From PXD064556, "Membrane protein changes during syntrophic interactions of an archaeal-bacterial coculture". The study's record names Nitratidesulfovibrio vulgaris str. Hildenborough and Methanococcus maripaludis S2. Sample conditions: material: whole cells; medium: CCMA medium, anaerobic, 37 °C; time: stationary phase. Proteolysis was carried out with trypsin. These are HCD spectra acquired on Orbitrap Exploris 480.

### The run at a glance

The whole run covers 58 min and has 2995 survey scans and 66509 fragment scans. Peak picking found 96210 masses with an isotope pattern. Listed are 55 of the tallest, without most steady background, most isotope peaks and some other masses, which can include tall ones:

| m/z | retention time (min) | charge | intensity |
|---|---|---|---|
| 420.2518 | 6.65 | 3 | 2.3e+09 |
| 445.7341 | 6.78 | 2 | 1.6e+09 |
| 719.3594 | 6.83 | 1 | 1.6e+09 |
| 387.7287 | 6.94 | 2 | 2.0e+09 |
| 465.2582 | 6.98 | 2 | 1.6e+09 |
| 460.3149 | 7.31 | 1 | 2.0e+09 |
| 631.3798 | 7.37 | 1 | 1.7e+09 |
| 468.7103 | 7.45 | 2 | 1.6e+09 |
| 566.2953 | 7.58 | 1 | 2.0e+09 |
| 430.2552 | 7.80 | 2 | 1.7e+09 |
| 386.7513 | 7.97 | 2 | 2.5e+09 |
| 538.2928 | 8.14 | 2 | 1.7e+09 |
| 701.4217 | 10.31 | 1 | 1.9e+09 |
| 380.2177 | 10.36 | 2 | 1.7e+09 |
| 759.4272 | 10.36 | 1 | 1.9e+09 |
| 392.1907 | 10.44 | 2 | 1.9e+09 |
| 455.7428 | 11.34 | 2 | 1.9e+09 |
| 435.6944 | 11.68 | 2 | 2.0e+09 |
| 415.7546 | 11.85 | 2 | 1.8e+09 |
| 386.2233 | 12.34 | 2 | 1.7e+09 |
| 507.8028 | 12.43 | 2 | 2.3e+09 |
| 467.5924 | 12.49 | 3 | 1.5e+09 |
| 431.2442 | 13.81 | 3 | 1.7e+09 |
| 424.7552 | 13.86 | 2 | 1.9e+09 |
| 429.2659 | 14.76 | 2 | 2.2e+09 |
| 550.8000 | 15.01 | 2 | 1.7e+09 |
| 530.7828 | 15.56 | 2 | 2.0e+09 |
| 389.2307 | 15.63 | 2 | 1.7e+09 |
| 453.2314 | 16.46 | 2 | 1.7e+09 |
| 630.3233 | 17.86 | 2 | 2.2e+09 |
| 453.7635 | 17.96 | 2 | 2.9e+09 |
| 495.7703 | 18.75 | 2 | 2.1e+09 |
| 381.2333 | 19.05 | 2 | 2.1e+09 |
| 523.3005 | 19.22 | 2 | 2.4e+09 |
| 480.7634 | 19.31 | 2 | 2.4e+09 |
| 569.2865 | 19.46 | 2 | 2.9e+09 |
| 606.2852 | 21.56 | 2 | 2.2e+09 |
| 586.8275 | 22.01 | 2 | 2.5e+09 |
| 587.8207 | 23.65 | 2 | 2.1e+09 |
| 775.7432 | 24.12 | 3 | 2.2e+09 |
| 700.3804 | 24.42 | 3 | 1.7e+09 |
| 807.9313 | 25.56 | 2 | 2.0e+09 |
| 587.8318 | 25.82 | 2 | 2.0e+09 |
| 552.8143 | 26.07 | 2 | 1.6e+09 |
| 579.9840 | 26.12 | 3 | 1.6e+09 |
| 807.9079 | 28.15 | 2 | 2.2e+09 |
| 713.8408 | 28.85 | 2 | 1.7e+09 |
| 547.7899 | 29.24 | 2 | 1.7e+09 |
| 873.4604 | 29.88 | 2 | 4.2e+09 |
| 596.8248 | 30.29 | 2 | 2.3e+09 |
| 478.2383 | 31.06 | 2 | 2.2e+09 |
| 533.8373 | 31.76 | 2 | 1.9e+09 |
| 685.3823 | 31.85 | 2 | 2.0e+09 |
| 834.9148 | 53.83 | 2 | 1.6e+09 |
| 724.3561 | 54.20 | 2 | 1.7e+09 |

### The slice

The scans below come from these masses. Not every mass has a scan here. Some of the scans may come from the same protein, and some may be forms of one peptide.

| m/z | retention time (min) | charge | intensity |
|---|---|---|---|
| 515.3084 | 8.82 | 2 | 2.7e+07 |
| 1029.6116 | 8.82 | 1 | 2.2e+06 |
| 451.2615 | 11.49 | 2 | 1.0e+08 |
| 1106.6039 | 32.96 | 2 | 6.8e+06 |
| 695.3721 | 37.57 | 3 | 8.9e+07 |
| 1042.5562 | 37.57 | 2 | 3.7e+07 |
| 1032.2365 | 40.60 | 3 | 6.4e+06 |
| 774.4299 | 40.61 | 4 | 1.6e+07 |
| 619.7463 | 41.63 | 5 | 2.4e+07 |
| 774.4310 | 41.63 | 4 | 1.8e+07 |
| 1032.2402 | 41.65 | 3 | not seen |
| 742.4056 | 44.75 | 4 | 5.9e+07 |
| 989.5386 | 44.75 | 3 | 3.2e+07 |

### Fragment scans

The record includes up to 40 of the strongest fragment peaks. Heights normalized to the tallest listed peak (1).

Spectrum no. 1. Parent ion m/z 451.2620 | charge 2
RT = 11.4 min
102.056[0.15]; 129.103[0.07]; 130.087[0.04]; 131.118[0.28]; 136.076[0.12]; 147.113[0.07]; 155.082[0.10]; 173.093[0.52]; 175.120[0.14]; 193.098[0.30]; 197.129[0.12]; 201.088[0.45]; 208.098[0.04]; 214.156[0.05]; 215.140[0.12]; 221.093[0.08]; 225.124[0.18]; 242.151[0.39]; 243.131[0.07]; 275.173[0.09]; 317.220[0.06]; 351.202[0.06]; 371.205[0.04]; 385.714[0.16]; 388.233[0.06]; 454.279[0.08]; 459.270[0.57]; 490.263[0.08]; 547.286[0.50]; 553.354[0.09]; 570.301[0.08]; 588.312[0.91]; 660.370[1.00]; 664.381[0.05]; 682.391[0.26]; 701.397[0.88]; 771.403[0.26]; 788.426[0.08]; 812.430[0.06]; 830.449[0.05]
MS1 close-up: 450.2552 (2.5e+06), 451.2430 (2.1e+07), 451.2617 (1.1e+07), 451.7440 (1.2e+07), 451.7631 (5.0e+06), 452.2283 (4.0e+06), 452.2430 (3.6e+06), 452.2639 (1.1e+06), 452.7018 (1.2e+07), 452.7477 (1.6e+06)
Peak assignments: {"147.113": "y1+ +K", "275.173": "y3+ +GA", "490.263": "y5+ +SQ", "547.286": "y6+ +G", "660.370": "y7+ +I", "788.426": "y8+ +Q", "242.151": "b2+ +LQ", "129.103": "y1-H2O+", "130.087": "y1-NH3+", "771.403": "y8-NH3+", "385.714": "y8-H2O++", "225.124": "b2-NH3+", "214.156": "a2+"}
Peptide candidates: {"LQIGSQGAK": 0.99}
Apparently also in the isolation window: AEIEANVR/2 at m/z 451.24, with y1+ 175.120, b2+ 201.088, y3+ 388.233, y4+ 459.270, y5+ 588.312, y6+ 701.397

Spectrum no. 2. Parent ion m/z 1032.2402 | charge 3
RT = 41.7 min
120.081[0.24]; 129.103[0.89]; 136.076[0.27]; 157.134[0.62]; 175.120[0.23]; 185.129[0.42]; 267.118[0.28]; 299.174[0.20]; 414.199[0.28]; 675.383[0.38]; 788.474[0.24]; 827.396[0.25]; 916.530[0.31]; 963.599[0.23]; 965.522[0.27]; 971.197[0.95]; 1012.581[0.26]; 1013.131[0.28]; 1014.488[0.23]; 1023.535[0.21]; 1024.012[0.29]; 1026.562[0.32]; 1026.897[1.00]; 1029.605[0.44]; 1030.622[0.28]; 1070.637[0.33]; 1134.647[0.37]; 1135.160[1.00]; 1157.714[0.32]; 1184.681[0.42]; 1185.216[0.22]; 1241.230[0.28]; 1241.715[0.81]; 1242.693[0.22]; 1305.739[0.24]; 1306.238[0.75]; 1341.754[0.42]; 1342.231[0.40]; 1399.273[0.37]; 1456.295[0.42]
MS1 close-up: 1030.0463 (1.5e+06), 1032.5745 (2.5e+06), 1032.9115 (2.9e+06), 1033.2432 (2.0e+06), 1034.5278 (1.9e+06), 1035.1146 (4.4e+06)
Peak assignments: {"675.383": "y7+", "788.474": "y8+ +I", "916.530": "y9+ +Q", "1029.605": "y10+ +L", "1157.714": "y11+ +K", "1134.647": "y21++", "1241.230": "y23++ +NV", "1305.739": "y24++ +E", "185.129": "b2+ +AL", "299.174": "b3+ +N", "414.199": "b4+ +D", "827.396": "b8+", "129.103": "y1-H2O+", "1012.581": "y10-NH3+", "157.134": "a2+", "1026.562": "precursor-NH3+++", "1026.897": "precursor-NH3+++ isotope"}
Peptide candidates: {"ALNDAENVEDVKEVLNAIKLQIGSQGAKK": 0.90}

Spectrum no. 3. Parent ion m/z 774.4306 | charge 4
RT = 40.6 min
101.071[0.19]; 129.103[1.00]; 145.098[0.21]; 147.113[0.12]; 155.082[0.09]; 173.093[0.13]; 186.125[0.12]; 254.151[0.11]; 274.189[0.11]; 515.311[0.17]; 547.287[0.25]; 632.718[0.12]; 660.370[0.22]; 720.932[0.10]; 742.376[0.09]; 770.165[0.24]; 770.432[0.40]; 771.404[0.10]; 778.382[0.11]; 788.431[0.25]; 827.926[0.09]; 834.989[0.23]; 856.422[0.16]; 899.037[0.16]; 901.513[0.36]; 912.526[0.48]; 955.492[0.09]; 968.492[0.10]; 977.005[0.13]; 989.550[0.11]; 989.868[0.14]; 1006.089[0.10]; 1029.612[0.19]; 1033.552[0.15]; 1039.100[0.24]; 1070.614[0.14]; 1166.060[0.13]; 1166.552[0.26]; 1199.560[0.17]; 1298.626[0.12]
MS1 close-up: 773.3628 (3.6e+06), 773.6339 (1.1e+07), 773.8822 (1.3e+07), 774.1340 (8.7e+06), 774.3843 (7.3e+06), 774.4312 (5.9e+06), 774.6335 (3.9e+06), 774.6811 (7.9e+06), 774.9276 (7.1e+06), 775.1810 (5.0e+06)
Against scan 1, this peptide measures about 2193.18 Da heavier. Recurring here: that scan's y1+, y6+, y7+ and y8+.
Peak assignments: {"147.113": "y1+ +K", "547.287": "y6+", "660.370": "y7+ +I", "788.431": "y8+ +Q", "901.513": "y9+ +L", "1029.612": "y10+ +K", "515.311": "y10++", "720.932": "y14++", "834.989": "y16++ +EV", "899.037": "y17++ +K", "632.718": "y18+++ +V", "1006.089": "y19++ +D", "1070.614": "y20++ +E", "989.550": "y28+++", "742.376": "b7+", "856.422": "b8+ +N", "955.492": "b9+ +V", "1199.560": "b11+ +ED", "1298.626": "b12+ +V", "778.382": "b14++ +KE", "827.926": "b15++ +V", "977.005": "b18++ +LNA", "1033.552": "b19++ +I", "129.103": "y1-H2O+", "771.404": "y8-NH3+", "968.492": "b18-NH3++", "770.165": "precursor-NH3++++", "101.071": "immonium Q"}
Peptide candidates: {"KALNDAENVEDVKEVLNAIKLQIGSQGAK": 0.99}

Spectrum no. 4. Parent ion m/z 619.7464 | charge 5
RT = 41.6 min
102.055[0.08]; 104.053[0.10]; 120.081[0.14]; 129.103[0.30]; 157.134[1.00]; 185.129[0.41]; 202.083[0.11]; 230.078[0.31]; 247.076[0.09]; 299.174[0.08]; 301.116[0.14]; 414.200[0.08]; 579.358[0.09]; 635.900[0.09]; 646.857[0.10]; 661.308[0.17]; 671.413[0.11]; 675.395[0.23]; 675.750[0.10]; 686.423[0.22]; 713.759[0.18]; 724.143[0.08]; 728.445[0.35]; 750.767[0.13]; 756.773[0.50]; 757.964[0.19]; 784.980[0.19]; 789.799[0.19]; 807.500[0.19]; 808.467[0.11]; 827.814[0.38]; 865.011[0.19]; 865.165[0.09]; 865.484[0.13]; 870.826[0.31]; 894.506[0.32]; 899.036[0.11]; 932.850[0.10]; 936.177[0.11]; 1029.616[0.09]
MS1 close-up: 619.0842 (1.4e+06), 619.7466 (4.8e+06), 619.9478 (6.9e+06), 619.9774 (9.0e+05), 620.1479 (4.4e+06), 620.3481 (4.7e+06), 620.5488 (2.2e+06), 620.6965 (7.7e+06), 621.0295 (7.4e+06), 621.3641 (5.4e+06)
Same neutral mass as scan 2, at another charge and at about the same time. Recurring here: that scan's b2+, b3+, b4+ and y10+.
Peak assignments: {"1029.616": "y10+", "579.358": "y11++ +K", "635.900": "y12++ +I", "671.413": "y13++ +A", "728.445": "y14++ +N", "784.980": "y15++ +L", "899.036": "y17++ +EV", "713.759": "y20+++ +DVK", "756.773": "y21+++ +E", "789.799": "y22+++ +V", "827.814": "y23+++ +N", "870.826": "y24+++ +E", "894.506": "y25+++ +A", "932.850": "y26+++ +D", "185.129": "b2+ +AL", "299.174": "b3+ +N", "414.200": "b4+ +D", "129.103": "y1-H2O+", "157.134": "a2+", "202.083": "ND-CO internal", "230.078": "ND internal", "301.116": "NDA internal", "102.055": "immonium E"}
Peptide candidates: {"ALNDAENVEDVKEVLNAIKLQIGSQGAKK": 0.99}

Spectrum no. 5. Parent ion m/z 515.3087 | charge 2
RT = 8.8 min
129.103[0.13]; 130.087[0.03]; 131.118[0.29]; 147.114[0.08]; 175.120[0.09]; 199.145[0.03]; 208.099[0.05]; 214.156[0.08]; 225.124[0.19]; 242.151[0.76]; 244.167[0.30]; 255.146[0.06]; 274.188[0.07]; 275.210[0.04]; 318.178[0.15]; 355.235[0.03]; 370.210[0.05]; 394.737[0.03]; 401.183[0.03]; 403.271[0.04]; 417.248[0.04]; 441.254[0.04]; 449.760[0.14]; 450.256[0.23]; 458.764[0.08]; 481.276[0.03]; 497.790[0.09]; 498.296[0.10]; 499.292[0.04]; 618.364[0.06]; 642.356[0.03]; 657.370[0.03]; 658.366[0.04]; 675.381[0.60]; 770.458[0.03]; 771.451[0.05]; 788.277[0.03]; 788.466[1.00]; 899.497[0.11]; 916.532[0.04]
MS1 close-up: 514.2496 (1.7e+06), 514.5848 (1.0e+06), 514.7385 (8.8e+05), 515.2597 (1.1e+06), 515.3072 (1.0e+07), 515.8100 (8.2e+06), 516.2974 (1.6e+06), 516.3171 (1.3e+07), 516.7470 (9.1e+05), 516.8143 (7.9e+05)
Against scan 1, the neutral mass is about 128.09 Da heavier. Shared peaks include that scan's b2+ and y1+. Shifted by that mass: scan 1's y3+ to 403.271 (y4+ here), y5+ to 618.364 (y6+ here), y6+ to 675.381 (y7+ here), y7+ to 788.466 (y8+ here), y8+ to 916.532 (y9+ here).
Peak assignments: {"147.114": "y1+ +K", "275.210": "y2+ +K", "403.271": "y4+ +GA", "618.364": "y6+ +SQ", "675.381": "y7+ +G", "788.466": "y8+ +I", "394.737": "y8++", "916.532": "y9+ +Q", "458.764": "y9++", "242.151": "b2+ +LQ", "355.235": "b3+ +I", "499.292": "b5+ +GS", "129.103": "y1-H2O+", "130.087": "y1-NH3+", "657.370": "y7-H2O+", "658.366": "y7-NH3+", "770.458": "y8-H2O+", "771.451": "y8-NH3+", "899.497": "y9-NH3+", "449.760": "y9-H2O++", "450.256": "y9-NH3++", "225.124": "b2-NH3+", "481.276": "b5-H2O+", "214.156": "a2+"}
Peptide candidates: {"LQIGSQGAKK": 0.99}

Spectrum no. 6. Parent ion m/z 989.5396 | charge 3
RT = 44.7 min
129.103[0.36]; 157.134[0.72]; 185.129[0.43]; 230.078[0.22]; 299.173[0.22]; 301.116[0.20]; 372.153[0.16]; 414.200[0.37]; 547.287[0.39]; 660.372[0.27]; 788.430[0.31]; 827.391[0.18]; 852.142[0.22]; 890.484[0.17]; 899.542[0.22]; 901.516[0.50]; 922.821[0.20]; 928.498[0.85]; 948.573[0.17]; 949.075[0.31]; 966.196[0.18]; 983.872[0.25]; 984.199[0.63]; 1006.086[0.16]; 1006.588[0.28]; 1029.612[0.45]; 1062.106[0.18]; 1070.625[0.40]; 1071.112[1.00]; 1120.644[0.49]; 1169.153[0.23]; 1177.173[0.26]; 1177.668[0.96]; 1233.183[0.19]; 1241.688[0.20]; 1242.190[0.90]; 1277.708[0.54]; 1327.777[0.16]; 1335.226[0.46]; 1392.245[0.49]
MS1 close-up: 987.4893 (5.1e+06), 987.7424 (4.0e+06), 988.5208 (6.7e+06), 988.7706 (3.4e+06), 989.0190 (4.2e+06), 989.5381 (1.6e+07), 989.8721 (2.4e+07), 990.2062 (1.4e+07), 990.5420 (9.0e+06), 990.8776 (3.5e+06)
Relative to scan 3, this peptide measures about 128.10 Da lighter. Shared peaks include scan 3's y6+, y7+, y8+, y9+, y10+ and y19++. Shifted by that mass: scan 3's b9+ to 827.391 (b8+ here).
Peak assignments: {"547.287": "y6+", "660.372": "y7+ +I", "788.430": "y8+ +Q", "901.516": "y9+ +L", "1029.612": "y10+ +K", "1327.777": "y13+ +NAI", "948.573": "y18++", "1006.086": "y19++ +D", "1177.173": "y22++ +NVE", "1241.688": "y23++ +E", "185.129": "b2+ +AL", "299.173": "b3+ +N", "414.200": "b4+ +D", "827.391": "b8+", "129.103": "y1-H2O+", "1233.183": "y23-NH3++", "157.134": "a2+", "301.116": "NDA internal", "949.075": "y18++ isotope", "1006.588": "y19++ isotope"}
Peptide candidates: {"ALNDAENVEDVKEVLNAIKLQIGSQGAK": 0.99}

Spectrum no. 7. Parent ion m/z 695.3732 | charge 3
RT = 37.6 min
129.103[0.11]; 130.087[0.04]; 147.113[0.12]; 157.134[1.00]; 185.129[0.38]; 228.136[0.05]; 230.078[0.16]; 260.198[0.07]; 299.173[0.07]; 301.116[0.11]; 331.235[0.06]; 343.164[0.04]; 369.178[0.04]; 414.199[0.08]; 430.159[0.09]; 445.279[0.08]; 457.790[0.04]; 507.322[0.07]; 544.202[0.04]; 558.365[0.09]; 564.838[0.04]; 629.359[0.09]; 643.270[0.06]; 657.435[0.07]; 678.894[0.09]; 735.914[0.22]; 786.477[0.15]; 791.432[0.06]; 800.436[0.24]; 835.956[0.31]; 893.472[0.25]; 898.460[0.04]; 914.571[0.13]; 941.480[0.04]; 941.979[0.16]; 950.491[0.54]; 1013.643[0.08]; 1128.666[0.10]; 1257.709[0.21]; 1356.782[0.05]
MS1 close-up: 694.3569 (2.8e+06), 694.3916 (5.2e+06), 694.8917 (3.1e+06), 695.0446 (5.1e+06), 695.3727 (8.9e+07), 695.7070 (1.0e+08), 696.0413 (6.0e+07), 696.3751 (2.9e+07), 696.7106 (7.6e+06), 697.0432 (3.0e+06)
Compared with scan 6, this peptide measures about 882.50 Da lighter. Shared peaks include that scan's b2+, b3+ and b4+. Shifted by that mass, divided by the ion's charge: that scan's y10+ to 147.113 (y1+ here), y13+ to 445.279 (y4+ here), y18++ to 507.322 (y9++ here), y19++ to 564.838 (y10++ here), y22++ to 735.914 (y13++ here).
Peak assignments: {"147.113": "y1+ +K", "260.198": "y2+ +I", "331.235": "y3+ +A", "445.279": "y4+ +N", "558.365": "y5+ +L", "657.435": "y6+ +V", "786.477": "y7+ +E", "914.571": "y8+ +K", "457.790": "y8++", "1013.643": "y9+ +V", "507.322": "y9++", "1128.666": "y10+ +D", "564.838": "y10++", "1257.709": "y11+ +E", "629.359": "y11++", "1356.782": "y12+ +V", "678.894": "y12++", "735.914": "y13++ +N", "800.436": "y14++ +E", "835.956": "y15++ +A", "893.472": "y16++ +D", "950.491": "y17++ +N", "185.129": "b2+ +AL", "299.173": "b3+ +N", "414.199": "b4+ +D", "129.103": "y1-H2O+", "130.087": "y1-NH3+", "791.432": "y14-H2O++", "941.480": "y17-H2O++", "941.979": "y17-NH3++", "157.134": "a2+", "228.136": "LN internal", "230.078": "ND internal", "301.116": "NDA internal", "343.164": "LND internal", "430.159": "NDAE internal"}
Peptide candidates: {"ALNDAENVEDVKEVLNAIK": 0.99}

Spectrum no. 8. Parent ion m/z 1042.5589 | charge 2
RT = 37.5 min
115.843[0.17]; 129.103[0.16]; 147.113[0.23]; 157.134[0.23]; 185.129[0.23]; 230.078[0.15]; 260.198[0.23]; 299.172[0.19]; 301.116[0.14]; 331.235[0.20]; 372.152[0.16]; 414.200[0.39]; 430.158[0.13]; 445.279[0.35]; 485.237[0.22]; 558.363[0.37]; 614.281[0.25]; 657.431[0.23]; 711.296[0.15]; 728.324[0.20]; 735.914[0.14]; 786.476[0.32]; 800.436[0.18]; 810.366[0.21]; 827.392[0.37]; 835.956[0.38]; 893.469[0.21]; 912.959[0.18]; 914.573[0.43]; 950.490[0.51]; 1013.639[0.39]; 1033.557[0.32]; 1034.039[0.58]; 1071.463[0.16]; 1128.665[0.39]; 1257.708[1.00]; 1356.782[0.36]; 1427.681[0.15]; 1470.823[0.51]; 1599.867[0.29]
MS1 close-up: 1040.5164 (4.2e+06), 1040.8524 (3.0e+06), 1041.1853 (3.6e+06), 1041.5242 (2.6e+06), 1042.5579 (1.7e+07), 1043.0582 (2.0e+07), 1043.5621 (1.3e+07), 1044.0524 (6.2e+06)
The same neutral mass as scan 7, at another charge and at about the same time. Recurring here: that scan's y10+, y11+, y12+, y13++, y14++, y15++, y16++ and y17++.
Peak assignments: {"147.113": "y1+ +K", "260.198": "y2+ +I", "331.235": "y3+ +A", "445.279": "y4+ +N", "558.363": "y5+ +L", "657.431": "y6+ +V", "786.476": "y7+ +E", "914.573": "y8+ +K", "1013.639": "y9+ +V", "1128.665": "y10+ +D", "1257.708": "y11+ +E", "1356.782": "y12+ +V", "1470.823": "y13+ +N", "735.914": "y13++", "1599.867": "y14+ +E", "800.436": "y14++", "835.956": "y15++ +A", "893.469": "y16++ +D", "950.490": "y17++ +N", "185.129": "b2+ +AL", "299.172": "b3+ +N", "414.200": "b4+ +D", "485.237": "b5+ +A", "614.281": "b6+ +E", "728.324": "b7+ +N", "827.392": "b8+ +V", "1071.463": "b10+ +ED", "1427.681": "b13+ +VKE", "912.959": "b17++", "129.103": "y1-H2O+", "711.296": "b7-NH3+", "810.366": "b8-NH3+", "157.134": "a2+", "1034.039": "precursor-NH3++", "230.078": "ND internal", "301.116": "NDA internal", "430.158": "NDAE internal"}
Peptide candidates: {"ALNDAENVEDVKEVLNAIK": 0.99}

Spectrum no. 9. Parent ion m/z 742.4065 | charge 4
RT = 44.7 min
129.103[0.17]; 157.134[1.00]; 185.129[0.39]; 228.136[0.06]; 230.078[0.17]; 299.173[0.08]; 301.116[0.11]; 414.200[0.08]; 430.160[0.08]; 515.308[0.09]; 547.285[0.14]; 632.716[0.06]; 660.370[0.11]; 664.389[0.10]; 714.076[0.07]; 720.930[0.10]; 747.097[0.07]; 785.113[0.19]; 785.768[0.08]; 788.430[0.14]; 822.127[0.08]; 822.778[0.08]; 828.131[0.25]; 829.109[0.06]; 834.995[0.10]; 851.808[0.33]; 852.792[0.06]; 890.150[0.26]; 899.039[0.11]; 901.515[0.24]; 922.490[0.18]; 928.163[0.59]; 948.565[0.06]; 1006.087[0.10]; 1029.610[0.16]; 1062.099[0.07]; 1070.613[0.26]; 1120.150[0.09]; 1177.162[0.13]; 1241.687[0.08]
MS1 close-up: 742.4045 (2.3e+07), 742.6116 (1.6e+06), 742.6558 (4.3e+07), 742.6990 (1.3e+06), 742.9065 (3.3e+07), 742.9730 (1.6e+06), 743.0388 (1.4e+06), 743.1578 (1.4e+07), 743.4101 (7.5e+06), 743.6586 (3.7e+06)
The same neutral mass as scan 6, in a different charge state and at about the same time. Recurring here: that scan's y7+, y8+, y9+, y10+, y18++, y19++, y22++ and y23++.
Peak assignments: {"547.285": "y6+", "660.370": "y7+ +I", "788.430": "y8+ +Q", "901.515": "y9+ +L", "1029.610": "y10+ +K", "515.308": "y10++", "664.389": "y13++ +NAI", "720.930": "y14++ +L", "834.995": "y16++ +EV", "899.039": "y17++ +K", "948.565": "y18++ +V", "632.716": "y18+++", "1006.087": "y19++ +D", "1070.613": "y20++ +E", "714.076": "y20+++", "1120.150": "y21++ +V", "747.097": "y21+++", "1177.162": "y22++ +N", "785.113": "y22+++", "1241.687": "y23++ +E", "828.131": "y23+++", "851.808": "y24+++ +A", "890.150": "y25+++ +D", "928.163": "y26+++ +N", "185.129": "b2+ +AL", "299.173": "b3+ +N", "414.200": "b4+ +D", "129.103": "y1-H2O+", "1062.099": "y20-NH3++", "157.134": "a2+", "228.136": "LN internal", "230.078": "ND internal", "301.116": "NDA internal", "430.160": "NDAE internal"}
Peptide candidates: {"ALNDAENVEDVKEVLNAIKLQIGSQGAK": 0.99}

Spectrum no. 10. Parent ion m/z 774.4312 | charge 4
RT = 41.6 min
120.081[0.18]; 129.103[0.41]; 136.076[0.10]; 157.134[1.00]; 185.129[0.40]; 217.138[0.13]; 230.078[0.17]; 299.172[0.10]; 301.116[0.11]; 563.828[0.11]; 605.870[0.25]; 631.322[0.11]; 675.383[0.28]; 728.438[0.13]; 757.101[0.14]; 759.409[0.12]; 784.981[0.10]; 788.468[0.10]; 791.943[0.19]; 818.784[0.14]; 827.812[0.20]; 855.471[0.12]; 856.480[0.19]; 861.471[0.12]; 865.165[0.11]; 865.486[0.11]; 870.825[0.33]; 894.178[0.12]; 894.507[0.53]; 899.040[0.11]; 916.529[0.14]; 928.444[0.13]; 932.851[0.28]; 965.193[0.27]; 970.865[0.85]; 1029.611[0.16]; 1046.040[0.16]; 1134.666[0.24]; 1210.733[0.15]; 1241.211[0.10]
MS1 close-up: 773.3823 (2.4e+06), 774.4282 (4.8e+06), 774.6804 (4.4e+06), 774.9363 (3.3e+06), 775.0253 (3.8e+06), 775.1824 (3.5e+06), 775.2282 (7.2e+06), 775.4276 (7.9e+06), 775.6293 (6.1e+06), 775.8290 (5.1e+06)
The same neutral mass as scan 4, in a different charge state and at about the same time. The peaks in common include scan 4's y10+, y14++, y15++, y17++, y23+++, y24+++, y25+++ and y26+++.
Peak assignments: {"675.383": "y7+", "788.468": "y8+ +I", "916.529": "y9+ +Q", "1029.611": "y10+ +L", "728.438": "y14++", "784.981": "y15++ +L", "899.040": "y17++ +EV", "1134.666": "y21++", "1241.211": "y23++ +NV", "827.812": "y23+++", "870.825": "y24+++ +E", "894.507": "y25+++ +A", "932.851": "y26+++ +D", "970.865": "y27+++ +N", "185.129": "b2+ +AL", "299.172": "b3+ +N", "855.471": "b24+++", "129.103": "y1-H2O+", "157.134": "a2+", "230.078": "ND internal", "301.116": "NDA internal"}
Peptide candidates: {"ALNDAENVEDVKEVLNAIKLQIGSQGAKK": 0.99}

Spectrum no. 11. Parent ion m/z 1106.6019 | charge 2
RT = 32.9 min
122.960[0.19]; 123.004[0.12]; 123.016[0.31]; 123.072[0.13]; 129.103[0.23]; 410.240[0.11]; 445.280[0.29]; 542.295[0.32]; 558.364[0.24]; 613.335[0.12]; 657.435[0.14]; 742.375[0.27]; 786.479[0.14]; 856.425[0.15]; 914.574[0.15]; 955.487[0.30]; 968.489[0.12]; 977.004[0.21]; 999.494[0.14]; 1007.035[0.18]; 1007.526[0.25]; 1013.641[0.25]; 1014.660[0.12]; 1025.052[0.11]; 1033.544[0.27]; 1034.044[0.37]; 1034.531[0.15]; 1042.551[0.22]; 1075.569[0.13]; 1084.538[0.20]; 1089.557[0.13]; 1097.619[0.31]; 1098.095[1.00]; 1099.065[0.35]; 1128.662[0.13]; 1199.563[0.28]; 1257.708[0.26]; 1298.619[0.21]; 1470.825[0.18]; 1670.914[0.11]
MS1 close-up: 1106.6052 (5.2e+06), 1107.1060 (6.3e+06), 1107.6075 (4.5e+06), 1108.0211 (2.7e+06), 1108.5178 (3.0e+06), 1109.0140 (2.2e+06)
Compared with scan 8, the neutral mass is about 128.09 Da heavier. The peaks in common include scan 8's y5+, y6+, y7+, y8+, y9+, y10+, y11+ and y13+. Moved by the same mass: scan 8's b4+ to 542.295 (b5+ here), b5+ to 613.335 (b6+ here), b6+ to 742.375 (b7+ here), b7+ to 856.425 (b8+ here), b8+ to 955.487 (b9+ here).
Peak assignments: {"445.280": "y4+", "558.364": "y5+ +L", "657.435": "y6+ +V", "786.479": "y7+ +E", "914.574": "y8+ +K", "1013.641": "y9+ +V", "1128.662": "y10+ +D", "1257.708": "y11+ +E", "1470.825": "y13+ +NV", "1670.914": "y15+ +AE", "1007.035": "y18++ +LND", "1042.551": "y19++ +A", "542.295": "b5+", "613.335": "b6+ +A", "742.375": "b7+ +E", "856.425": "b8+ +N", "955.487": "b9+ +V", "1084.538": "b10+ +E", "1199.563": "b11+ +D", "1298.619": "b12+ +V", "977.004": "b18++", "1033.544": "b19++ +I", "129.103": "y1-H2O+", "1034.044": "y19-NH3++", "410.240": "b4-NH3+", "968.489": "b18-NH3++", "1098.095": "precursor-NH3++"}
Peptide candidates: {"KALNDAENVEDVKEVLNAIK": 0.99}

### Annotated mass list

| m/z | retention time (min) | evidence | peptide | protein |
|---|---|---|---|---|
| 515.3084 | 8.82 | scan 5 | LQIGSQGAKK | Conserved hypothetical archaeal protein (Q6LWW8) |
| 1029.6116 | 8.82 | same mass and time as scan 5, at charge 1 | LQIGSQGAKK | Conserved hypothetical archaeal protein (Q6LWW8) |
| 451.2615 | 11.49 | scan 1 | LQIGSQGAK | Conserved hypothetical archaeal protein (Q6LWW8) |
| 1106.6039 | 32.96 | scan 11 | KALNDAENVEDVKEVLNAIK | Conserved hypothetical archaeal protein (Q6LWW8) |
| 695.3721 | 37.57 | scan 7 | ALNDAENVEDVKEVLNAIK | Conserved hypothetical archaeal protein (Q6LWW8) |
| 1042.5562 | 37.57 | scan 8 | ALNDAENVEDVKEVLNAIK | Conserved hypothetical archaeal protein (Q6LWW8) |
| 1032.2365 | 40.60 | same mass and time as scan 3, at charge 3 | KALNDAENVEDVKEVLNAIKLQIGSQGAK | Conserved hypothetical archaeal protein (Q6LWW8) |
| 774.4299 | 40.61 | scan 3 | KALNDAENVEDVKEVLNAIKLQIGSQGAK | Conserved hypothetical archaeal protein (Q6LWW8) |
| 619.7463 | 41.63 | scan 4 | ALNDAENVEDVKEVLNAIKLQIGSQGAKK | Conserved hypothetical archaeal protein (Q6LWW8) |
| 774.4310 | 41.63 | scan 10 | ALNDAENVEDVKEVLNAIKLQIGSQGAKK | Conserved hypothetical archaeal protein (Q6LWW8) |
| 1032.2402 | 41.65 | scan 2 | ALNDAENVEDVKEVLNAIKLQIGSQGAKK | Conserved hypothetical archaeal protein (Q6LWW8) |
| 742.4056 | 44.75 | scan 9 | ALNDAENVEDVKEVLNAIKLQIGSQGAK | Conserved hypothetical archaeal protein (Q6LWW8) |
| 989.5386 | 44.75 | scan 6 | ALNDAENVEDVKEVLNAIKLQIGSQGAK | Conserved hypothetical archaeal protein (Q6LWW8) |

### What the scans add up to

- Scans 1, 2, 3, 4, 5, 6, 7, 8, 9, 10 and 11: 7 peptides of Conserved hypothetical archaeal protein (MMP1586, Q6LWW8, Methanococcus maripaludis). These scans cover residues 47-76 of its 80 residues.